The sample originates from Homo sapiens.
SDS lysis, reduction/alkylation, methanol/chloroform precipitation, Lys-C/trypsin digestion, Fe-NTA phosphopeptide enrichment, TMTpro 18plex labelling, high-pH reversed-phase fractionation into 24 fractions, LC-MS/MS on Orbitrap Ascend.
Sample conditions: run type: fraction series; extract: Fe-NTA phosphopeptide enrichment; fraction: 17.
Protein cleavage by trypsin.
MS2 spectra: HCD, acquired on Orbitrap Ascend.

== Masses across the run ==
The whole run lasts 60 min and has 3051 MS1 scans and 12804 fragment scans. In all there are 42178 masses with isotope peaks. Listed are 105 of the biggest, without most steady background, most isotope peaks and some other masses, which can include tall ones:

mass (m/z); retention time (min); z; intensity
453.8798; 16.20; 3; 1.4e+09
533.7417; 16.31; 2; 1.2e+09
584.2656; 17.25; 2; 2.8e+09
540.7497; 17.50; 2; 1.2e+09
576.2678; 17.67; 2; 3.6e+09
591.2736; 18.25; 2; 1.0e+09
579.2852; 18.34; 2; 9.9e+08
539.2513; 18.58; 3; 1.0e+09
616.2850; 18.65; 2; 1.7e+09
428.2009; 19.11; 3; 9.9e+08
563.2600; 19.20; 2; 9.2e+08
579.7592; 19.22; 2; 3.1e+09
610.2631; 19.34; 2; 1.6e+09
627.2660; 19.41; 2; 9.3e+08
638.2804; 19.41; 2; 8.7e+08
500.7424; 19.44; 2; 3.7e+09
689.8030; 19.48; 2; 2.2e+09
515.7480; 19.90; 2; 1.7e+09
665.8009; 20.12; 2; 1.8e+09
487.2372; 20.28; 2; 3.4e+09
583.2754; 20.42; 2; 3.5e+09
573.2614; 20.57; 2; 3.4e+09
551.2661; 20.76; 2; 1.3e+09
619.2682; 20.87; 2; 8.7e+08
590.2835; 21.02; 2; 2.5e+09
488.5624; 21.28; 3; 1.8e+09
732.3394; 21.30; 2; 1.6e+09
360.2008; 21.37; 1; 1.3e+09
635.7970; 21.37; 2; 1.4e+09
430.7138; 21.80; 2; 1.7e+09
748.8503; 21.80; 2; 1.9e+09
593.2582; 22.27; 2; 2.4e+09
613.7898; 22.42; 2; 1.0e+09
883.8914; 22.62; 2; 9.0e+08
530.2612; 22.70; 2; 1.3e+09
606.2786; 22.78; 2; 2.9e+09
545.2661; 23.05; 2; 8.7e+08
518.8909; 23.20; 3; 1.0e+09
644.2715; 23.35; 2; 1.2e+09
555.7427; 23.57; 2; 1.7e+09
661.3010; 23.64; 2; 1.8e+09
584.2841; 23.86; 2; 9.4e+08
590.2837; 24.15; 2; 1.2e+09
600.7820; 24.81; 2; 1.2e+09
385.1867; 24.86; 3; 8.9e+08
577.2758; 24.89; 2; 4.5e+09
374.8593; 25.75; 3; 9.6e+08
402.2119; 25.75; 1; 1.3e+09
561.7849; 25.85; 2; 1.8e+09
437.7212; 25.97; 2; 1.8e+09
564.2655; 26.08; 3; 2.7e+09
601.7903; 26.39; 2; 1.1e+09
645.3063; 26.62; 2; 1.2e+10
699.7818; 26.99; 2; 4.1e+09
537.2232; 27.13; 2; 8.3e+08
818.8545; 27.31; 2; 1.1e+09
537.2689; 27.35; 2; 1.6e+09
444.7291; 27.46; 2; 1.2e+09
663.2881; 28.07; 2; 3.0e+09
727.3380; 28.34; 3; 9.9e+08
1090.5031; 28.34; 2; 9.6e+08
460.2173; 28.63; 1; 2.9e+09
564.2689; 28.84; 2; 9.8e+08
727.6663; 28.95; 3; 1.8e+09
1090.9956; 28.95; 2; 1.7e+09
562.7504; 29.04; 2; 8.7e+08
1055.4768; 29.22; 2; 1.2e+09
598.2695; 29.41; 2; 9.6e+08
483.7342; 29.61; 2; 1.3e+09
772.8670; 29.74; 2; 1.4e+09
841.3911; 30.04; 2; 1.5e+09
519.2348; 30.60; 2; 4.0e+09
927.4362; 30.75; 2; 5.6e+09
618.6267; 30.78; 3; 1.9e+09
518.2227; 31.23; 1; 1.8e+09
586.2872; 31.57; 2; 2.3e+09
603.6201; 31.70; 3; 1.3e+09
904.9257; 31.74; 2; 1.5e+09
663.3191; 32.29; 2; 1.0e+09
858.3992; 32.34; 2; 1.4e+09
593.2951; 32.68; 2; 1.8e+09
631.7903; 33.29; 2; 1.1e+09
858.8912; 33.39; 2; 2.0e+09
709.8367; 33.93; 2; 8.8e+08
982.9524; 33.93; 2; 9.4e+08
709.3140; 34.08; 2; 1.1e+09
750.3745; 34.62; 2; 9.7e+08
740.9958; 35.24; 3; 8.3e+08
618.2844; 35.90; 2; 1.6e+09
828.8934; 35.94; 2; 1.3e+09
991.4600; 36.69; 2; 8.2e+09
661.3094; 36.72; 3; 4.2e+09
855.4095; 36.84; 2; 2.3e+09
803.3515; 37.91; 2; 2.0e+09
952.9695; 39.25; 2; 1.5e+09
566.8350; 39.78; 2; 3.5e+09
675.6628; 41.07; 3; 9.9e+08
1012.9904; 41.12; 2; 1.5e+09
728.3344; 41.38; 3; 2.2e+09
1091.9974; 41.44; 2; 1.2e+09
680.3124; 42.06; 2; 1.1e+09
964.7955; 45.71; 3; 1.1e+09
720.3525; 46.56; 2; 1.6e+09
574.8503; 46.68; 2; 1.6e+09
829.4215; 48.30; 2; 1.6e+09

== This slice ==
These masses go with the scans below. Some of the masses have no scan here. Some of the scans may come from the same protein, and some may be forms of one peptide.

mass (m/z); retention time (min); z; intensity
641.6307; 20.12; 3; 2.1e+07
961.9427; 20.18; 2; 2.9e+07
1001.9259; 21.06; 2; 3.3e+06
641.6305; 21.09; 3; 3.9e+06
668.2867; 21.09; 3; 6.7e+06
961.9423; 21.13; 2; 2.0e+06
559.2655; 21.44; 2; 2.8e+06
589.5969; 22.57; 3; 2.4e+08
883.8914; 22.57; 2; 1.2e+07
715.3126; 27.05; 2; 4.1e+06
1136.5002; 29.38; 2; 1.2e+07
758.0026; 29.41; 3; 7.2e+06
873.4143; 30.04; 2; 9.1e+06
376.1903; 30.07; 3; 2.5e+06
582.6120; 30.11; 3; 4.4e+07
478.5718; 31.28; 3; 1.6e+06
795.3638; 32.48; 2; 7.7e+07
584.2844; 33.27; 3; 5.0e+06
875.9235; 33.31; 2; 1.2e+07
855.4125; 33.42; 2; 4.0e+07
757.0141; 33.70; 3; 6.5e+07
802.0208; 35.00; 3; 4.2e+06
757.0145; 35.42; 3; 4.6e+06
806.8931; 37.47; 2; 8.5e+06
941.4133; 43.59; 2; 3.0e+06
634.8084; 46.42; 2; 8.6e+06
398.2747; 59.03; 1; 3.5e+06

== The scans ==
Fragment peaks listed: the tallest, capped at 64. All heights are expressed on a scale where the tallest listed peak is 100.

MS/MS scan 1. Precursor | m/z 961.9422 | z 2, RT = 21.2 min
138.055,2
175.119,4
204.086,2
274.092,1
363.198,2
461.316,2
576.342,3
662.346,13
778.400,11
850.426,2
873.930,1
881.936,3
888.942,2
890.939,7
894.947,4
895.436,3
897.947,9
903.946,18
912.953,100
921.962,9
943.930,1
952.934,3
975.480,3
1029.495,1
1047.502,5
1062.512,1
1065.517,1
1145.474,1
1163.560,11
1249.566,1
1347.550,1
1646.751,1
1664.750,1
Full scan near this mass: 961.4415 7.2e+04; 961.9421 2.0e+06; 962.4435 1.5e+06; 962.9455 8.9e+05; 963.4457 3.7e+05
First choice: (+304.21)-RDSDAGS(+79.97)STPTTSTR, probable or (+304.21)-RDSDAGSST(+79.97)PTTSTR, outside chance
Too few site-determining ions to place the modification firmly.
Fragment assignments (best match): 175.12: y1 | 363.20: y3 | 461.32: b1 | 576.34: b2 | 662.35: y6 | 778.40: b4 | 850.43: y8 | 912.95: precursor-H3PO4^2 | 952.93: precursor-H2O^2 | 975.48: b7-H3PO4 | 1047.50: y11-H3PO4 | 1062.51: b8-H3PO4 | 1145.47: y11 | 1163.56: b9-H3PO4 | 1249.57: y13-H3PO4 | 1347.55: y13

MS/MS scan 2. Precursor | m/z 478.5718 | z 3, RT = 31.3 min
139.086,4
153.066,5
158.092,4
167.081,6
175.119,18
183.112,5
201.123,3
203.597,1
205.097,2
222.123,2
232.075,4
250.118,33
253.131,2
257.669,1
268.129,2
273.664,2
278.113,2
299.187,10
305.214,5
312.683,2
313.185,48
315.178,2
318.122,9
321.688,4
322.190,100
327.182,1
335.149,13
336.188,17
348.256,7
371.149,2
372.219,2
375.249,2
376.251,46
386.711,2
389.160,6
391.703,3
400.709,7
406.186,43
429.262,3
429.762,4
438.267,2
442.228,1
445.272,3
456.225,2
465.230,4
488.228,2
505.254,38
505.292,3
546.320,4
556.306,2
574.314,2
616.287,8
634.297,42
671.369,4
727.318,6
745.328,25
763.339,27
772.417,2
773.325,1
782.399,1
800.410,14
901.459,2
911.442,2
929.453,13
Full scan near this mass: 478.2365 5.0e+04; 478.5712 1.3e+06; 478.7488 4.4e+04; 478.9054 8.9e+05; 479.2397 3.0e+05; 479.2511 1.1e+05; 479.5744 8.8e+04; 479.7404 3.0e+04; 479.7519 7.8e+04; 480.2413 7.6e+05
First choice: (+304.21)-AES(-18.01)PEEVAC(+57.02)R, probable
Fragment assignments: 139.09: int. S(-18.01)P-CO | 158.09: y1-NH3 | 167.08: int. S(-18.01)P | 175.12: y1 | 203.60: y3^2 | 232.08: int. AC(+57.02) | 253.13: y4^2 | 305.21: tag ion | 318.12: y2-NH3 | 335.15: y2 | 348.26: a1 | 376.25: b1 | 389.16: y3-NH3 | 406.19: y3 | 488.23: y4-NH3 | 505.25: y4 | 505.29: b2 | 546.32: a3 | 556.31: b3-H2O | 574.31: b3 | 616.29: y5-H2O | 634.30: y5 | 671.37: b4 | 745.33: y6-H2O | 763.34: y6 | 772.42: a5 | 782.40: b5-H2O | 800.41: b5 | 901.46: a6 | 911.44: b6-H2O | 929.45: b6

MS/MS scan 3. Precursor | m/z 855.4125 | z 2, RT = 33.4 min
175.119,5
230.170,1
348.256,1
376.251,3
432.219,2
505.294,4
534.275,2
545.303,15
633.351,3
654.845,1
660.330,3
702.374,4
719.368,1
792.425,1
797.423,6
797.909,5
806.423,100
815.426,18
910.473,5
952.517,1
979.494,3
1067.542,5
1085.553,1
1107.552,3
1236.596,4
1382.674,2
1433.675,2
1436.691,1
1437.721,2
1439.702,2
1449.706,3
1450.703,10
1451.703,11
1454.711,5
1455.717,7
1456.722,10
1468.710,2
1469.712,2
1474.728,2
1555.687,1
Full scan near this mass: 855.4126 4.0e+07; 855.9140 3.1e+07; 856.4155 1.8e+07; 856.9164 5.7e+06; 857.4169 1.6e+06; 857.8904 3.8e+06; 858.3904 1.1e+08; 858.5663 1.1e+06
First choice: (+304.21)-AEQS(+79.97)LHDLQER, secure
Fragment assignments: 175.12: y1 | 348.26: a1 | 376.25: b1 | 432.22: y3 | 505.29: b2 | 534.28: b7-H3PO4^2 | 545.30: y4 | 633.35: b3 | 654.85: b9-H3PO4^2 | 660.33: y5 | 702.37: b4-H3PO4 | 719.37: b10-H3PO4^2 | 806.42: precursor-H3PO4^2 | 910.47: y7 | 952.52: b6-H3PO4 | 979.49: y8-H3PO4 | 1067.54: b7-H3PO4 | 1107.55: y9-H3PO4 | 1236.60: y10-H3PO4 | 1437.72: b10-H3PO4

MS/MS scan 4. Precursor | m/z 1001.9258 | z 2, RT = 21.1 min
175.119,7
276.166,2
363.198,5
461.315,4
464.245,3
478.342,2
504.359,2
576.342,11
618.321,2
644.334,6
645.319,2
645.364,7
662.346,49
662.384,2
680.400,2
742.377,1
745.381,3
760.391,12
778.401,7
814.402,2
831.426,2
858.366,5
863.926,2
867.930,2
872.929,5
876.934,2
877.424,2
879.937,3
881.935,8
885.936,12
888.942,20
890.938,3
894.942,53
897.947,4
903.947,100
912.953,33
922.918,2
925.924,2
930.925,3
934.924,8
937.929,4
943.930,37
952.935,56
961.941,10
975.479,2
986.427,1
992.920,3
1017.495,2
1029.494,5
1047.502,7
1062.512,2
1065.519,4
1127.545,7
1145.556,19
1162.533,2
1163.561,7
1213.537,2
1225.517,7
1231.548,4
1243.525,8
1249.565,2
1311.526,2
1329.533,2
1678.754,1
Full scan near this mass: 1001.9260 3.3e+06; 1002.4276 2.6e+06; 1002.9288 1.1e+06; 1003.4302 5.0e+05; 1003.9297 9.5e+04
Relative to scan 1, this peptide measures about 79.97 Da heavier. The peaks in common include that scan's b1, b2, y1, y3 and y6. Moved by the same mass: that scan's b4 to 858.37.
First choice: (+304.21)-RDS(+79.97)DAGSST(+79.97)PTTSTR, secure
Fragment assignments: 175.12: y1 | 276.17: y2 | 363.20: y3 | 461.32: b1 | 464.25: y4 | 576.34: b2 | 644.33: y6-H2O | 645.32: y6-NH3 | 645.36: b3-H3PO4 | 662.35: y6 | 745.38: y7-H3PO4 | 760.39: b4-H3PO4 | 831.43: b5-H3PO4 | 858.37: b4 | 952.94: precursor-H3PO4^2 | 975.48: b7-H3PO4 | 986.43: b6 | 992.92: precursor-H2O^2 | 1047.50: y11-H3PO4 | 1062.51: b8-H3PO4 | 1162.53: y12-H3PO4 | 1243.53: b9-H3PO4 | 1329.53: y13-H3PO4

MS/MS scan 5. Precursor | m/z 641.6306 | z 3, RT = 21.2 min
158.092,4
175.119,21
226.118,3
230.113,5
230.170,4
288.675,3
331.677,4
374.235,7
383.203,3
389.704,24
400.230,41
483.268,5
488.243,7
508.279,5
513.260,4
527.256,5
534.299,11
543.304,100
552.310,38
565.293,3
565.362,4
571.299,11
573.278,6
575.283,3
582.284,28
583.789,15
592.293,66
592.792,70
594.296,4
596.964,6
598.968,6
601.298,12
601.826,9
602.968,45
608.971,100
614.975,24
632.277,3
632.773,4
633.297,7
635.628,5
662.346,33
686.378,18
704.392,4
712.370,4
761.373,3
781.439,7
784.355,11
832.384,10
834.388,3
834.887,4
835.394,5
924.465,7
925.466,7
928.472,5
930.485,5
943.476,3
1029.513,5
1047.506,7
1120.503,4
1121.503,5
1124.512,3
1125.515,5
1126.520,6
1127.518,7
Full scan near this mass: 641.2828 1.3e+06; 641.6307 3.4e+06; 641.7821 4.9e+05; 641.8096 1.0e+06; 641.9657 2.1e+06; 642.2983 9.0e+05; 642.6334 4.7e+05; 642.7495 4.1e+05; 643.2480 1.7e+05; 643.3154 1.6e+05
First choice: (+304.21)-RDSDAGS(+79.97)STPTTSTR, favoured or (+304.21)-RDSDAGSST(+79.97)PTTSTR, outside chance or (+304.21)-RDSDAGSS(+79.97)TPTTSTR, outside chance
Too few site-determining ions to place the modification firmly.
Fragment assignments (best match): 158.09: y1-NH3 | 175.12: y1 | 288.68: b2^2 | 331.68: y6^2 | 389.70: b4^2 | 488.24: b7-H3PO4^2 | 565.29: y5 | 582.28: b9-H3PO4^2 | 608.97: precursor-H3PO4^3 | 635.63: precursor-H2O^3 | 662.35: y6 | 761.37: b4-NH3 | 1047.51: y11-H3PO4

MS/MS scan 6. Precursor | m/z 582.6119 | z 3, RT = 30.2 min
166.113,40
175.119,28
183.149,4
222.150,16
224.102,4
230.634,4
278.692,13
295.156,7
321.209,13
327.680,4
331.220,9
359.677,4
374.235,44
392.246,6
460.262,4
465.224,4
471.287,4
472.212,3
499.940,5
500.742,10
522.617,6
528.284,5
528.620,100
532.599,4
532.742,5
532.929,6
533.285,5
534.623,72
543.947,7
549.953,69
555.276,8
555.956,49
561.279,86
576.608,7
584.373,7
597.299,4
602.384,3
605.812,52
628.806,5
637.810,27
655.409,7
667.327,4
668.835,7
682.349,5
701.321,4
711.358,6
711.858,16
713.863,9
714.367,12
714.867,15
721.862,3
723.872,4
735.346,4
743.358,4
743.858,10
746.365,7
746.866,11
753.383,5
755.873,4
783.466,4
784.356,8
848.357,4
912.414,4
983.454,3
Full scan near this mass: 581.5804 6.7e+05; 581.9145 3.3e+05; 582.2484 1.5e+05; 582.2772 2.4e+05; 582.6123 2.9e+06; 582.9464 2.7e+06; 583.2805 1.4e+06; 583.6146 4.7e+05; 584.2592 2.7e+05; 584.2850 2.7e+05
First choice: (+304.21)-S(+79.97)PLAQM(+15.99)EEERR, secure
Fragment assignments: 166.11: y2^2 | 175.12: y1 | 230.63: y3^2 | 295.16: y4^2 | 331.22: y2 | 359.68: y5^2 | 460.26: y3 | 471.29: b2-H3PO4 | 472.21: b1 | 500.74: y8-CH4SO^2 | 532.74: y8^2 | 549.95: precursor-H3PO4^3 | 561.28: precursor-CH4SO^3 | 576.61: precursor-H2O^3 | 584.37: b3-H3PO4 | 605.81: y10-CH4SO^2 | 628.81: y10-H2O^2 | 637.81: y10^2 | 655.41: b4-H3PO4 | 682.35: b3 | 701.32: y5-NH3 | 753.38: b4 | 783.47: b5-H3PO4 | 848.36: y6-NH3

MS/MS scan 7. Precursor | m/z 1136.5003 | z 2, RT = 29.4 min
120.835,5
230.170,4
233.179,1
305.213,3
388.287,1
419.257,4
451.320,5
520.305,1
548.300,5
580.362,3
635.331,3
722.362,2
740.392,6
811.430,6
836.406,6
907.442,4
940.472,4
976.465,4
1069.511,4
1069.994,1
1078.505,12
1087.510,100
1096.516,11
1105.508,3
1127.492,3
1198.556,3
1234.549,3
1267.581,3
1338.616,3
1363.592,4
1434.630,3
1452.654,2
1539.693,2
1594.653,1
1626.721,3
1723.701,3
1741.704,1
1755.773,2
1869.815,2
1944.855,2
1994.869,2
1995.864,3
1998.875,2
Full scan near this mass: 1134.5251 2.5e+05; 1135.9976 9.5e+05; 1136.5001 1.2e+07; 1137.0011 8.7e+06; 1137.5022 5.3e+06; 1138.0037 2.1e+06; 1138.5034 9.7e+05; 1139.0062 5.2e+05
First choice: (+304.21)-NESSNAS(+79.97)EEEAC(+57.02)EK(+304.21), secure
Fragment assignments: 305.21: tag ion | 419.26: b1 | 451.32: y1 | 520.31: a2 | 548.30: b2 | 580.36: y2 | 635.33: b3 | 722.36: b4 | 740.39: y3 | 811.43: y4 | 836.41: b5 | 907.44: b6 | 940.47: y5 | 976.47: b7-H3PO4 | 1069.51: y6 | 1087.51: precursor-H3PO4^2 | 1105.51: b8-H3PO4 | 1127.49: precursor-H2O^2 | 1198.56: y7 | 1234.55: b9-H3PO4 | 1267.58: y8-H3PO4 | 1338.62: y9-H3PO4 | 1363.59: b10-H3PO4 | 1434.63: b11-H3PO4 | 1452.65: y10-H3PO4 | 1539.69: y11-H3PO4 | 1594.65: b12-H3PO4 | 1626.72: y12-H3PO4 | 1723.70: b13-H3PO4 | 1755.77: y13-H3PO4

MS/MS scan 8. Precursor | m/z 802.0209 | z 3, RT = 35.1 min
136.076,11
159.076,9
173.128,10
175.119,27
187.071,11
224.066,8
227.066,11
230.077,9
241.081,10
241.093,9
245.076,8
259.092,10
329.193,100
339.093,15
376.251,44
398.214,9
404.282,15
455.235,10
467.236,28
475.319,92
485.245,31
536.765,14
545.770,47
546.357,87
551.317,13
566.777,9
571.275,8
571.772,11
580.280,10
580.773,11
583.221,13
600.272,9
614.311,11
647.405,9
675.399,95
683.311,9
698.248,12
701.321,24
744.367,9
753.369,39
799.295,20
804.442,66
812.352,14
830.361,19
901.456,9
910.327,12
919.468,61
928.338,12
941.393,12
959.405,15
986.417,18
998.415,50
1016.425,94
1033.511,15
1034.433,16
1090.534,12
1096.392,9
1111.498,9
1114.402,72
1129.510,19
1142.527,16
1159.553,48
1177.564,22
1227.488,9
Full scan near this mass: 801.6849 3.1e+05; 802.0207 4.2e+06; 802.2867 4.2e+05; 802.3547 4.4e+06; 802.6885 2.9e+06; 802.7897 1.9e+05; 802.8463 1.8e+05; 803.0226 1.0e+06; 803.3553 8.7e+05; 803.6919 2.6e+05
First choice: (+304.21)-AVAEEDNGSIGEETDSS(+79.97)PGR, probable
Fragment assignments: 159.08: int. GE-CO | 175.12: y1 | 187.07: int. GE | 227.07: int. ED-H2O | 230.08: int. DN | 241.08: int. EE-H2O | 245.08: int. ED | 259.09: int. EE | 329.19: y3 | 376.25: b1 | 398.21: y4-H3PO4 | 475.32: b2 | 485.25: y5-H3PO4 | 546.36: b3 | 583.22: y5 | 600.27: y6-H3PO4 | 647.41: a4 | 675.40: b4 | 698.25: y6 | 701.32: y7-H3PO4 | 799.30: y7 | 804.44: b5 | 830.36: y8-H3PO4 | 901.46: b6-H2O | 910.33: y8-H2O | 919.47: b6 | 928.34: y8 | 959.41: y9-H3PO4 | 1016.43: y10-H3PO4 | 1033.51: b7 | 1090.53: b8 | 1096.39: y10-H2O | 1114.40: y10 | 1129.51: y11-H3PO4 | 1159.55: b9-H2O | 1177.56: b9 | 1227.49: y11

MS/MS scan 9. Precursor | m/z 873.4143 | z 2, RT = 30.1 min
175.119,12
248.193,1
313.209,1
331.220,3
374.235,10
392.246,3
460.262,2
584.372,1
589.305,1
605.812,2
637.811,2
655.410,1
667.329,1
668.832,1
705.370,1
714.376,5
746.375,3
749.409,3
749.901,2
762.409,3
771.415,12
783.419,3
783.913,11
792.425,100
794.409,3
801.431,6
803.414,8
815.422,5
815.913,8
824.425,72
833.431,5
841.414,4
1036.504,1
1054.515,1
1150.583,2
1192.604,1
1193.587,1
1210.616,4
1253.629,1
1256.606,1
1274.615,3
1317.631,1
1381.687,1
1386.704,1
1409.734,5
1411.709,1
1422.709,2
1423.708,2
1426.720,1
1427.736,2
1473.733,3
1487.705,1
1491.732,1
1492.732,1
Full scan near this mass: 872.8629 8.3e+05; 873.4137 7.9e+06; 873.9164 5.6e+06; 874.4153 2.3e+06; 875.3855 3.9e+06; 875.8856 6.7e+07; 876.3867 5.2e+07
The same neutral mass as scan 6, at another charge and at about the same time. Shared peaks include that scan's y1, y2, y3 and y10^2.
First choice: (+304.21)-S(+79.97)PLAQM(+15.99)EEERR, secure
Fragment assignments: 175.12: y1 | 313.21: y2-H2O | 331.22: y2 | 460.26: y3 | 584.37: b3-H3PO4 | 589.31: y4 | 605.81: y10-CH4SO^2 | 637.81: y10^2 | 655.41: b4-H3PO4 | 824.43: precursor-H3PO4^2 | 841.41: precursor-CH4SO^2 | 1210.62: y10-CH4SO | 1256.61: y10-H2O | 1274.62: y10 | 1317.63: b9-H3PO4 | 1473.73: b10-H3PO4

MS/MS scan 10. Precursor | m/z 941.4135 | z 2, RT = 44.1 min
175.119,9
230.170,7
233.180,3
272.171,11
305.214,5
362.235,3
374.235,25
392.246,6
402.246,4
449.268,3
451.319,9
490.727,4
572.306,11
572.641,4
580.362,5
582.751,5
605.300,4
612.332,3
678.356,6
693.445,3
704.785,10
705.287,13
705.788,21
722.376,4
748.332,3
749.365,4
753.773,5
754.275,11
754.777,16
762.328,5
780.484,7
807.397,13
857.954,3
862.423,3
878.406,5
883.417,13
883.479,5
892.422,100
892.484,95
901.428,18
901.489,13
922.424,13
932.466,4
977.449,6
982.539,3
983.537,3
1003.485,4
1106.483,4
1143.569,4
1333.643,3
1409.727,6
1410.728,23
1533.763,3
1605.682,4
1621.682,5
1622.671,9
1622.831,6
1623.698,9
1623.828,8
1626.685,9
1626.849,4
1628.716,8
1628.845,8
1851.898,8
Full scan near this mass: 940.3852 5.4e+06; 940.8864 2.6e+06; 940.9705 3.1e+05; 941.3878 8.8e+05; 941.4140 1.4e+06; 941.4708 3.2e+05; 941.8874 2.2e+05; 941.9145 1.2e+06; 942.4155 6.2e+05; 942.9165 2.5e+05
First choice: (+304.21)-GSGTAS(+79.97)DDEFENLR, favoured or (+304.21)-GSGT(+79.97)ASDDEFENLR, outside chance
Too few site-determining ions to place the modification firmly.
Fragment assignments (best match): 175.12: y1 | 305.21: tag ion | 362.24: b1 | 402.25: y3 | 449.27: b2 | 678.36: y5 | 807.40: y6 | 862.42: b7-H3PO4 | 892.42: precursor-H3PO4^2 | 922.42: y7 | 977.45: b8-H3PO4 | 1106.48: b9-H3PO4

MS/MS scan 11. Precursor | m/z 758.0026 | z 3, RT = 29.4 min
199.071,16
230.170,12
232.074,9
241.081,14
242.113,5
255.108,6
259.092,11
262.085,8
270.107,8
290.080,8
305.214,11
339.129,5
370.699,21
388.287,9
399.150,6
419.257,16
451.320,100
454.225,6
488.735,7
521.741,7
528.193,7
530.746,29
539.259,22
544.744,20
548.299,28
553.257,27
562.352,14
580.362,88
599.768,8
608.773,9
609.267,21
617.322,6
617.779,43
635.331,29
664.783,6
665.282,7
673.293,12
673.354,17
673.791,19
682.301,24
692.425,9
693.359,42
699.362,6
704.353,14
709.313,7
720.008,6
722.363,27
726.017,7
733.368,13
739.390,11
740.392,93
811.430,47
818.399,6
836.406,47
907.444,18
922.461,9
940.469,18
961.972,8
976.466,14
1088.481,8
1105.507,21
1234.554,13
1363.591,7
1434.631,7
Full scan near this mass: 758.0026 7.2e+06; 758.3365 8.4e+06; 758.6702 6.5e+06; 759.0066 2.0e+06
The same neutral mass as scan 7, at another charge and at about the same time. The peaks in common include scan 7's b4, b5, b6, y1, y2, y3, y4 and y5.
First choice: (+304.21)-NESSNAS(+79.97)EEEAC(+57.02)EK(+304.21), secure
Fragment assignments: 232.07: int. AC(+57.02) | 241.08: int. EE-H2O | 259.09: int. EE | 262.09: int. C(+57.02)E-CO | 290.08: int. C(+57.02)E | 305.21: tag ion | 370.70: y3^2 | 419.26: b1 | 451.32: y1 | 548.30: b2 | 562.35: y2-H2O | 580.36: y2 | 617.32: b3-H2O | 635.33: b3 | 704.35: b4-H2O | 722.36: b4 | 740.39: y3 | 811.43: y4 | 818.40: b5-H2O | 836.41: b5 | 907.44: b6 | 922.46: y5-H2O | 940.47: y5 | 976.47: b7-H3PO4 | 1105.51: b8-H3PO4 | 1234.55: b9-H3PO4 | 1363.59: b10-H3PO4 | 1434.63: b11-H3PO4

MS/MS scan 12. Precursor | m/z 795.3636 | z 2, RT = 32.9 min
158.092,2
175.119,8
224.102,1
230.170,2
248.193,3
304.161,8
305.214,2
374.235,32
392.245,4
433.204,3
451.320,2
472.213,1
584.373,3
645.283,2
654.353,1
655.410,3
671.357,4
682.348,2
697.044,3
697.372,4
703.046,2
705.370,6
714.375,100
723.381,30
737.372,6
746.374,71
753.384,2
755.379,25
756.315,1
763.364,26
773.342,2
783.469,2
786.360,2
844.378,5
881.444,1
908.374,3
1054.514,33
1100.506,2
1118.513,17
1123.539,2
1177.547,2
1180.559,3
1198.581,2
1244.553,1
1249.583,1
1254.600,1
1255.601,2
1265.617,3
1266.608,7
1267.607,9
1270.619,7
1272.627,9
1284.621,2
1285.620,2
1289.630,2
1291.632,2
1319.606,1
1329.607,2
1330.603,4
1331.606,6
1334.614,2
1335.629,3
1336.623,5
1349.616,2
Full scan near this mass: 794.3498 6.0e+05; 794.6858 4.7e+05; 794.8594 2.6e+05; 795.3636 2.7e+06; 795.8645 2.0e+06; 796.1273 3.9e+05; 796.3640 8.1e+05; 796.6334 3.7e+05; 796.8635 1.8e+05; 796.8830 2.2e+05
Against scan 6, the neutral mass is about 156.10 Da lighter. Shared peaks include scan 6's b1, b3, b4 and y1. Shifted by that mass: that scan's y3 to 304.16 (y2 here).
First choice: (+304.21)-S(+79.97)PLAQM(+15.99)EEER, secure
Fragment assignments: 158.09: y1-NH3 | 175.12: y1 | 304.16: y2 | 305.21: tag ion | 433.20: y3 | 472.21: b1 | 584.37: b3-H3PO4 | 645.28: y5-CH4SO | 654.35: a3 | 655.41: b4-H3PO4 | 682.35: b3 | 746.37: precursor-H3PO4^2 | 753.38: b4 | 763.36: precursor-CH4SO^2 | 773.34: y6-CH4SO | 783.47: b5-H3PO4 | 786.36: precursor-H2O^2 | 844.38: y7-CH4SO | 881.44: b5 | 908.37: y7 | 1054.51: y9-CH4SO | 1100.51: y9-H2O | 1118.51: y9

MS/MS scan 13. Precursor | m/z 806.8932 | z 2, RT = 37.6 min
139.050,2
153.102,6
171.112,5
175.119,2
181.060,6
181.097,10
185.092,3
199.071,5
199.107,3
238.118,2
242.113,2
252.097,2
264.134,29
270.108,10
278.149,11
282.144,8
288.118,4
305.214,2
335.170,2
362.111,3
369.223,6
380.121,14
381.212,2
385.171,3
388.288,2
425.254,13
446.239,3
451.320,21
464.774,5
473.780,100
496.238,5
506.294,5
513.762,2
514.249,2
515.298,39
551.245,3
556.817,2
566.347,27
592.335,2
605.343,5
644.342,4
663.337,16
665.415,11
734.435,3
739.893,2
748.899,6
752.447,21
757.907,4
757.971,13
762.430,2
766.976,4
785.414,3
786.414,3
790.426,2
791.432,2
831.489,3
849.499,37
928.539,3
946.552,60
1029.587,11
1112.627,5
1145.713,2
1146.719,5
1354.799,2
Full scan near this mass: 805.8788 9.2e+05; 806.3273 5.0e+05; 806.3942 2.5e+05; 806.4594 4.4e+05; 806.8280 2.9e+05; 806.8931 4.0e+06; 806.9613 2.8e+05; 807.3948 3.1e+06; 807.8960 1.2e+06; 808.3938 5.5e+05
First choice: (+42.01)-SSAPTT(+79.97)PPSVDK(+304.21), probable
Fragment assignments: 171.11: int. PT-CO | 181.10: int. PT-H2O | 185.09: int. PS | 199.07: b2-H2O | 199.11: int. PT | 264.13: int. PPS-H2O | 270.11: b3-H2O | 282.14: int. PPS | 288.12: b3 | 305.21: tag ion | 362.11: int. PTT(+79.97)-H2O | 380.12: int. PTT(+79.97) | 381.21: int. PPSV | 385.17: b4 | 451.32: y1 | 464.77: y6-H2O^2 | 473.78: y6^2 | 496.24: int. PPSVD | 515.30: y7-H3PO4^2 | 566.35: y2 | 663.34: y9^2 | 665.42: y3 | 734.44: y4-H2O | 752.45: y4 | 757.91: precursor-H3PO4^2 | 831.49: y5-H2O | 849.50: y5 | 928.54: y6-H2O | 946.55: y6 | 1029.59: y7-H3PO4

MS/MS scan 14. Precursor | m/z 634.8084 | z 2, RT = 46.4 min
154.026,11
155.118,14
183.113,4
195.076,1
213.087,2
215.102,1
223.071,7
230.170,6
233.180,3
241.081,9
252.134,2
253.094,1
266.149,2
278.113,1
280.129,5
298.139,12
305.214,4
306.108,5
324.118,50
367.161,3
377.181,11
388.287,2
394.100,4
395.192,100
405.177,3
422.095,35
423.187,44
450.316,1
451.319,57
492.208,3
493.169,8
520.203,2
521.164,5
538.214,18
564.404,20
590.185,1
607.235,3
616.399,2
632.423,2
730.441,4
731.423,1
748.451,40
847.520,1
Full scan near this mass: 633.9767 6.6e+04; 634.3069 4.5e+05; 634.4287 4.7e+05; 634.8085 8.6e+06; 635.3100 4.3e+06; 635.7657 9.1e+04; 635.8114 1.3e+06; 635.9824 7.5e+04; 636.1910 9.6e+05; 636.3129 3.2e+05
First choice: (+42.01)-PDS(+79.97)PAEVK(+304.21), probable
Fragment assignments: 280.13: int. PAE-H2O | 298.14: int. PAE | 305.21: tag ion | 324.12: b3-H3PO4 | 394.10: a3 | 422.10: b3 | 451.32: y1 | 492.21: b5-H3PO4 | 590.19: b5 | 847.52: y5

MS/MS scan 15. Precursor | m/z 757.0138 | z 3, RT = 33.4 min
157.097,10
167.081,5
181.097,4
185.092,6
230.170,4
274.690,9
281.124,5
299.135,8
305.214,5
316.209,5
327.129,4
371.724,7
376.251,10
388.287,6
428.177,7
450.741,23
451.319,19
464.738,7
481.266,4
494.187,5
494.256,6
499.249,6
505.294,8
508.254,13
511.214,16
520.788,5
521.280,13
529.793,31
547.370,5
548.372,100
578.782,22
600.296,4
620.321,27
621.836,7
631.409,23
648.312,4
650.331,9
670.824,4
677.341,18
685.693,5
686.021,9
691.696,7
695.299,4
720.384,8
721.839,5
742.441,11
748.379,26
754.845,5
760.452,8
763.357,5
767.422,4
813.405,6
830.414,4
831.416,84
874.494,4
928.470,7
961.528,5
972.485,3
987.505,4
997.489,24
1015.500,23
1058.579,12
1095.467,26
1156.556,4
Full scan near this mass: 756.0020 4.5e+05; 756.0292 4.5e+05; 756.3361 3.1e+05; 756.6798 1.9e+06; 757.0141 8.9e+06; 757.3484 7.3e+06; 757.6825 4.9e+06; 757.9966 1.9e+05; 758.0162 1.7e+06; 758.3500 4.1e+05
First choice: (+304.21)-AEDGAT(+79.97)PSPSNET(+79.97)PK(+304.21), secure
Fragment assignments: 157.10: int. PS-CO | 167.08: int. PS-H2O | 185.09: int. PS | 274.69: y2^2 | 281.12: int. PSN-H2O | 299.14: int. PSN | 305.21: tag ion | 316.21: y3-H3PO4^2 | 376.25: b1 | 428.18: int. PSNE | 451.32: y1 | 481.27: y6-H3PO4^2 | 505.29: b2 | 529.79: y7-H3PO4^2 | 548.37: y2 | 578.78: y7^2 | 620.32: b3 | 621.84: y9-H3PO4^2 | 631.41: y3-H3PO4 | 670.82: y9^2 | 677.34: b4 | 720.38: a5 | 748.38: b5 | 760.45: y4-H3PO4 | 831.42: b6-H3PO4 | 874.49: y5-H3PO4 | 928.47: b7-H3PO4 | 961.53: y6-H3PO4 | 1015.50: b8-H3PO4 | 1058.58: y7-H3PO4 | 1095.47: b8-H2O | 1156.56: y7

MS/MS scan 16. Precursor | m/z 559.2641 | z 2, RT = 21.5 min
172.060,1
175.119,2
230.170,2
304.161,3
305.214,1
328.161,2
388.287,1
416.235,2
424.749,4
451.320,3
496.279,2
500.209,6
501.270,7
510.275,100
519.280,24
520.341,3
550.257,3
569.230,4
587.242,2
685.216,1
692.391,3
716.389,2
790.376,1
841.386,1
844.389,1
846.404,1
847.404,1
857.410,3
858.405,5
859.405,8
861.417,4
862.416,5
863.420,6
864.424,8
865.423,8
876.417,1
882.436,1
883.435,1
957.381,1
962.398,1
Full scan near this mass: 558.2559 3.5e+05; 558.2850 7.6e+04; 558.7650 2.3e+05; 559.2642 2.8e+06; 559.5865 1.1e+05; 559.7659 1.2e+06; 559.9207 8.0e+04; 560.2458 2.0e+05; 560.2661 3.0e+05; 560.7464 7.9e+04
First choice: (+304.21)-S(+79.97)AAAEER, probable
Fragment assignments: 175.12: y1 | 304.16: y2 | 305.21: tag ion | 510.28: precursor-H3PO4^2 | 550.26: precursor-H2O^2 | 716.39: b5-H3PO4

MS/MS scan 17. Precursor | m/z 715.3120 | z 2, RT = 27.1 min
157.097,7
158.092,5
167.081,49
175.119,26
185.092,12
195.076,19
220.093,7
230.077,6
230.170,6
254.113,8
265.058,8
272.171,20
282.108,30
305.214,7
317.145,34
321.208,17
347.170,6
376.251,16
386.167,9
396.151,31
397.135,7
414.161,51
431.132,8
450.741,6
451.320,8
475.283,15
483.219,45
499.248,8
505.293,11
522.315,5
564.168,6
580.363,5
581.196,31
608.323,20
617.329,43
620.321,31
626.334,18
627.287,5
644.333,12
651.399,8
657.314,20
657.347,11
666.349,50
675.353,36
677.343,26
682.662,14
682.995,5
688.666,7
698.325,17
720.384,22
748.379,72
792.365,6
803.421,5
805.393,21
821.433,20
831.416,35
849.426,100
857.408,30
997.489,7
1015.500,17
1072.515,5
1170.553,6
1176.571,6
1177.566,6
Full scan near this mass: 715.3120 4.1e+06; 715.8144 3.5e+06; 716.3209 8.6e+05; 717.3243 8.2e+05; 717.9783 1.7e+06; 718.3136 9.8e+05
Against scan 15, this peptide measures about 839.41 Da lighter. The peaks in common include scan 15's b1, b2, b3, b4 and b5. Shifted by that mass: scan 15's y7 to 317.15 (y3 here).
First choice: (+304.21)-AEDGATPS(+79.97)PSN, secure
Fragment assignments: 220.09: y2 | 305.21: tag ion | 317.15: y3 | 376.25: b1 | 386.17: y4-H3PO4 | 483.22: y5-H3PO4 | 505.29: b2 | 564.17: y5-NH3 | 581.20: y5 | 620.32: b3 | 677.34: b4 | 720.38: a5 | 748.38: b5 | 821.43: a6 | 831.42: b6-H2O | 849.43: b6 | 1015.50: b8-H3PO4

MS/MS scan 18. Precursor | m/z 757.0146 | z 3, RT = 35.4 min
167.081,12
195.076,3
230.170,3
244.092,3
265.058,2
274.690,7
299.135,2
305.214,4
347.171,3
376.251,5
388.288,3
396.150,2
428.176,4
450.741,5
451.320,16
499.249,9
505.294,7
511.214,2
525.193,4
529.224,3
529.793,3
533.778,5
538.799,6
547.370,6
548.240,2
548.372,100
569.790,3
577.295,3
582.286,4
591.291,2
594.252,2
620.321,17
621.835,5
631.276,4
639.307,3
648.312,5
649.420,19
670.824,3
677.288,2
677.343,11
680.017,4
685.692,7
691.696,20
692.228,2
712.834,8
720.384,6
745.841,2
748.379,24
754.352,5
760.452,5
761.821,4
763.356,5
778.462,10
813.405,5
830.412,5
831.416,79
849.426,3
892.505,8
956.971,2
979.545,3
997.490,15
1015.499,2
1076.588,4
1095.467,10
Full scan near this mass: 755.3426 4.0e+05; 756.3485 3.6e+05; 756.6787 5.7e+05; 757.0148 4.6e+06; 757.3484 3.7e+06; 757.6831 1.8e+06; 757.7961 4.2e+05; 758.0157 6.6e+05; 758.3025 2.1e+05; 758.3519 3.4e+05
The same precursor as scan 15, but 2 min later. A modification may sit on another residue here, which would move the fragments between the two sites. Recurring here: scan 15's b2, b3, b4, b5, y1, y2, y2^2 and y9^2.
First choice: (+304.21)-AEDGAT(+79.97)PS(+79.97)PSNETPK(+304.21), secure
Fragment assignments: 244.09: int. NE | 265.06: int. PS(+79.97) | 274.69: y2^2 | 299.14: int. PSN | 305.21: tag ion | 376.25: b1 | 428.18: int. PSNE | 451.32: y1 | 505.29: b2 | 529.22: int. PSNET | 529.79: y7-H2O^2 | 538.80: y7^2 | 548.37: y2 | 620.32: b3 | 621.84: y9-H3PO4^2 | 649.42: y3 | 670.82: y9^2 | 677.34: b4 | 692.23: int. PS(+79.97)PSNE | 720.38: a5 | 748.38: b5 | 760.45: y4-H2O | 778.46: y4 | 831.42: b6-H3PO4 | 892.51: y5 | 979.55: y6 | 1076.59: y7 | 1095.47: b8-H3PO4

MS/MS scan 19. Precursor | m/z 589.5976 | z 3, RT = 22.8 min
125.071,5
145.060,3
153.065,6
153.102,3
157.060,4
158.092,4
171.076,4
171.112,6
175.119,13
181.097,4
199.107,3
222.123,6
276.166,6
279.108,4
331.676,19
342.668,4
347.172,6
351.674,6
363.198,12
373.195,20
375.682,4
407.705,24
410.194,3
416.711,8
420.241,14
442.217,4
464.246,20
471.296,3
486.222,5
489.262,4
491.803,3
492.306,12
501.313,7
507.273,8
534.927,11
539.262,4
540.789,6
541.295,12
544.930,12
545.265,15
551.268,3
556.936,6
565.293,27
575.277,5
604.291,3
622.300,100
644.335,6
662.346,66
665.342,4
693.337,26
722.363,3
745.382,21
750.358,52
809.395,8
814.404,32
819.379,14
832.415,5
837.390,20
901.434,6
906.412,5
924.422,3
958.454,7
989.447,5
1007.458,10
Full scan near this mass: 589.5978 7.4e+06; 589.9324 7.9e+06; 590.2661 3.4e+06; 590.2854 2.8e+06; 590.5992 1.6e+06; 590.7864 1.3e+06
Compared with scan 1, the neutral mass is about 156.10 Da lighter. The peaks in common include that scan's y1, y3 and y6. Moved by the same mass: that scan's b2 to 420.24 (b1 here), b4 to 622.30 (b3 here).
First choice: (+304.21)-DSDAGSST(+79.97)PTTSTR, secure
Fragment assignments: 145.06: int. GS | 158.09: y1-NH3 | 171.11: int. PT-CO | 175.12: y1 | 181.10: int. PT-H2O | 199.11: int. PT | 276.17: y2 | 331.68: y6^2 | 363.20: y3 | 373.20: y7-H3PO4^2 | 416.71: y8-H3PO4^2 | 420.24: b1 | 464.25: y4 | 489.26: b2-H2O | 507.27: b2 | 556.94: precursor-H3PO4^3 | 565.29: y5 | 604.29: b3-H2O | 622.30: b3 | 644.34: y6-H2O | 662.35: y6 | 665.34: a4 | 693.34: b4 | 722.36: a5 | 745.38: y7-H3PO4 | 750.36: b5 | 809.40: a6 | 819.38: b6-H2O | 832.42: y8-H3PO4 | 837.39: b6 | 906.41: b7-H2O | 924.42: b7 | 1007.46: b8-H3PO4

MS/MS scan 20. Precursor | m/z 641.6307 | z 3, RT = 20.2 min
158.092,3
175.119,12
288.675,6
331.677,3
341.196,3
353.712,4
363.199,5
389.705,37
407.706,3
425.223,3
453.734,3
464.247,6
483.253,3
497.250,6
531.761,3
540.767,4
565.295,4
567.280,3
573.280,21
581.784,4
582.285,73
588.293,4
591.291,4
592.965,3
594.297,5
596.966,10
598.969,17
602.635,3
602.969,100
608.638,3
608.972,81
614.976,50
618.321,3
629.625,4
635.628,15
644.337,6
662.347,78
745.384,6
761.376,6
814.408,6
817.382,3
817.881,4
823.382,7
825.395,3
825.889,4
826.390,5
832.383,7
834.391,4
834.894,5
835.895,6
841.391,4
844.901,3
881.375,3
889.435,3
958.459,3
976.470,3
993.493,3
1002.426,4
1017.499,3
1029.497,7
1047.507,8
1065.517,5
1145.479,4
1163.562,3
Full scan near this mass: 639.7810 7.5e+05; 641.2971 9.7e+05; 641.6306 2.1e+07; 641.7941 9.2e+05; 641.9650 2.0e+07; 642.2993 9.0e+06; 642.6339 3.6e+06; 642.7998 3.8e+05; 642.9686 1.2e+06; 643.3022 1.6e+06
The same neutral mass as scan 1, in a different charge state. A modification may sit on another residue here, which would move the fragments between the two sites. Recurring here: that scan's y1, y3, y6 and y11.
First choice: (+304.21)-RDSDAGSST(+79.97)PTTSTR, probable
Fragment assignments: 158.09: y1-NH3 | 175.12: y1 | 288.68: b2^2 | 331.68: y6^2 | 363.20: y3 | 389.71: b4^2 | 425.22: b5^2 | 453.73: b6^2 | 464.25: y4 | 497.25: b7^2 | 531.76: b8-H2O^2 | 540.77: b8^2 | 565.30: y5 | 582.29: b9-H3PO4^2 | 608.97: precursor-H3PO4^3 | 635.63: precursor-H2O^3 | 644.34: y6-H2O | 662.35: y6 | 745.38: y7-H3PO4 | 761.38: b4-NH3 | 889.44: b6-NH3 | 976.47: b7-NH3 | 993.49: b7 | 1047.51: y11-H3PO4 | 1145.48: y11 | 1163.56: b9-H3PO4

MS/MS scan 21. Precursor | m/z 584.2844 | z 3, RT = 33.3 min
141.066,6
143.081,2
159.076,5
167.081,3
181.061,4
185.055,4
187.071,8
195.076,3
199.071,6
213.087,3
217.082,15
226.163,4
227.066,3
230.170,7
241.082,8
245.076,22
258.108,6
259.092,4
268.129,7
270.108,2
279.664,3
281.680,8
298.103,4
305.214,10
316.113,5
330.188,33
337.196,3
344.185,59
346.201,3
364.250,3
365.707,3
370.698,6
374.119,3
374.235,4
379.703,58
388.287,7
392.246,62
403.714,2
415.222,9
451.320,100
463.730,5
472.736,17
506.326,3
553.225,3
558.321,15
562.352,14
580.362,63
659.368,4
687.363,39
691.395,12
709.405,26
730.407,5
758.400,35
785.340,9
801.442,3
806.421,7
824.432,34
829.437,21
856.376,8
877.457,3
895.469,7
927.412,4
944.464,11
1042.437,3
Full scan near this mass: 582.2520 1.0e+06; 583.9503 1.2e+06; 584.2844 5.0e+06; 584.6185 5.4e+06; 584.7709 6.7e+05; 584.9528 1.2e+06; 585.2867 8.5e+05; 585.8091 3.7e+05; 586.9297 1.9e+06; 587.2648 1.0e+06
First choice: (+304.21)-SPS(+79.97)EAADEEK(+304.21), probable or (+304.21)-S(+79.97)PSEAADEEK(+304.21), outside chance
Too few site-determining ions to place the modification firmly.
Fragment assignments (best match): 143.08: int. AA | 159.08: int. AD-CO | 187.07: int. AD | 217.08: int. DE-CO | 226.16: y1^2 | 227.07: int. DE-H2O | 241.08: int. EE-H2O | 245.08: int. DE | 258.11: int. AAD | 259.09: int. EE | 281.68: y2-H2O^2 | 298.10: int. ADE-H2O | 305.21: tag ion | 316.11: int. ADE | 346.20: y3-H2O^2 | 364.25: a1 | 374.12: int. DEE | 392.25: b1 | 403.71: y4-H2O^2 | 451.32: y1 | 558.32: b3-H3PO4 | 562.35: y2-H2O | 580.36: y2 | 687.36: b4-H3PO4 | 691.40: y3-H2O | 709.41: y3 | 758.40: b5-H3PO4 | 785.34: b4 | 806.42: y4-H2O | 824.43: y4 | 829.44: b6-H3PO4 | 856.38: b5 | 877.46: y5-H2O | 895.47: y5 | 927.41: b6 | 944.46: b7-H3PO4 | 1042.44: b7

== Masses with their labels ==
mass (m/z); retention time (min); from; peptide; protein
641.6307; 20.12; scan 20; (+304.21)-RDSDAGSST(+79.97)PTTSTR; SMARCA4
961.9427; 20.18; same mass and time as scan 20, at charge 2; (+304.21)-RDSDAGSST(+79.97)PTTSTR; SMARCA4
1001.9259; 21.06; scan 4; (+304.21)-RDS(+79.97)DAGSST(+79.97)PTTSTR; SMARCA4
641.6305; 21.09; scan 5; (+304.21)-RDSDAGS(+79.97)STPTTSTR (site uncertain); SMARCA4
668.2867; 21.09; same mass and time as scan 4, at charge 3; (+304.21)-RDS(+79.97)DAGSST(+79.97)PTTSTR; SMARCA4
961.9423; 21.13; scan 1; (+304.21)-RDSDAGS(+79.97)STPTTSTR (site uncertain); SMARCA4
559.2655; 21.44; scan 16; (+304.21)-S(+79.97)AAAEER; SEPTIN7
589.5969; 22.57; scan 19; (+304.21)-DSDAGSST(+79.97)PTTSTR; SMARCA4
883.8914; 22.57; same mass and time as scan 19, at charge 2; (+304.21)-DSDAGSST(+79.97)PTTSTR; SMARCA4
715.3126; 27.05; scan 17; (+304.21)-AEDGATPS(+79.97)PSN; MARCKS
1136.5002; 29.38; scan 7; (+304.21)-NESSNAS(+79.97)EEEAC(+57.02)EK(+304.21); RANBP3 (or a close relative)
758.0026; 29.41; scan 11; (+304.21)-NESSNAS(+79.97)EEEAC(+57.02)EK(+304.21); RANBP3 (or a close relative)
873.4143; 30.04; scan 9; (+304.21)-S(+79.97)PLAQM(+15.99)EEERR; SEPTIN7
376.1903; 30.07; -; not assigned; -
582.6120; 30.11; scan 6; (+304.21)-S(+79.97)PLAQM(+15.99)EEERR; SEPTIN7
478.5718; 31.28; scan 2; (+304.21)-AES(-18.01)PEEVAC(+57.02)R; HUWE1
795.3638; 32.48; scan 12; (+304.21)-S(+79.97)PLAQM(+15.99)EEER; SEPTIN7
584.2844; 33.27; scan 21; (+304.21)-SPS(+79.97)EAADEEK(+304.21) (site uncertain); RANBP3
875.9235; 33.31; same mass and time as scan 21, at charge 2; (+304.21)-SPS(+79.97)EAADEEK(+304.21) (site uncertain); RANBP3
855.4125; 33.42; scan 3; (+304.21)-AEQS(+79.97)LHDLQER; STIM1
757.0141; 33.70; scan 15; (+304.21)-AEDGAT(+79.97)PSPSNET(+79.97)PK(+304.21); MARCKS
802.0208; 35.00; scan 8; (+304.21)-AVAEEDNGSIGEETDSS(+79.97)PGR; STIM1
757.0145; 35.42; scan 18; (+304.21)-AEDGAT(+79.97)PS(+79.97)PSNETPK(+304.21); MARCKS
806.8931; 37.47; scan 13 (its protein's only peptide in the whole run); (+42.01)-SSAPTT(+79.97)PPSVDK(+304.21); PPP2R5E (rests on one peptide)
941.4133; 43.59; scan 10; (+304.21)-GSGTAS(+79.97)DDEFENLR (site uncertain); HUWE1
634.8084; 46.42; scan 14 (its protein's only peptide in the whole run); (+42.01)-PDS(+79.97)PAEVK(+304.21); CBFA2T3 (rests on one peptide)
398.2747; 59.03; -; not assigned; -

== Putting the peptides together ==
- Scans 1, 4, 5, 19 and 20: 2 peptides of SWI/SNF-related matrix-associated actin-dependent regulator of chromatin subfamily A member 4 (SMARCA4, P51532). These scans cover residues 1415-1429 of its 1647 residues.
- Scans 2 and 10: 2 peptides of E3 ubiquitin-protein ligase HUWE1 (HUWE1, Q7Z6Z7). These scans cover residues 1393-1402 and 1902-1915 of its 4374 residues.
- Scans 3 and 8: 2 peptides of Stromal interaction molecule 1 (STIM1, Q13586). These scans cover residues 254-264 and 652-671 of its 685 residues.
- Scans 6, 9, 12 and 16: 3 peptides of Septin-7 (SEPTIN7, Q16181). These scans cover residues 7-13 and 334-344 of its 437 residues.
- Scans 7, 11 and 21: 2 peptides of Isoform 2 of Ran-binding protein 3 (RANBP3, Q9H6Z4-2). These scans cover residues 219-228 and 233-246 of its 562 residues. 1 of the peptides could also come from a close relative.
- Scans 15, 17 and 18: 2 peptides of Myristoylated alanine-rich C-kinase substrate (MARCKS, P29966). These scans cover residues 138-152 of its 332 residues.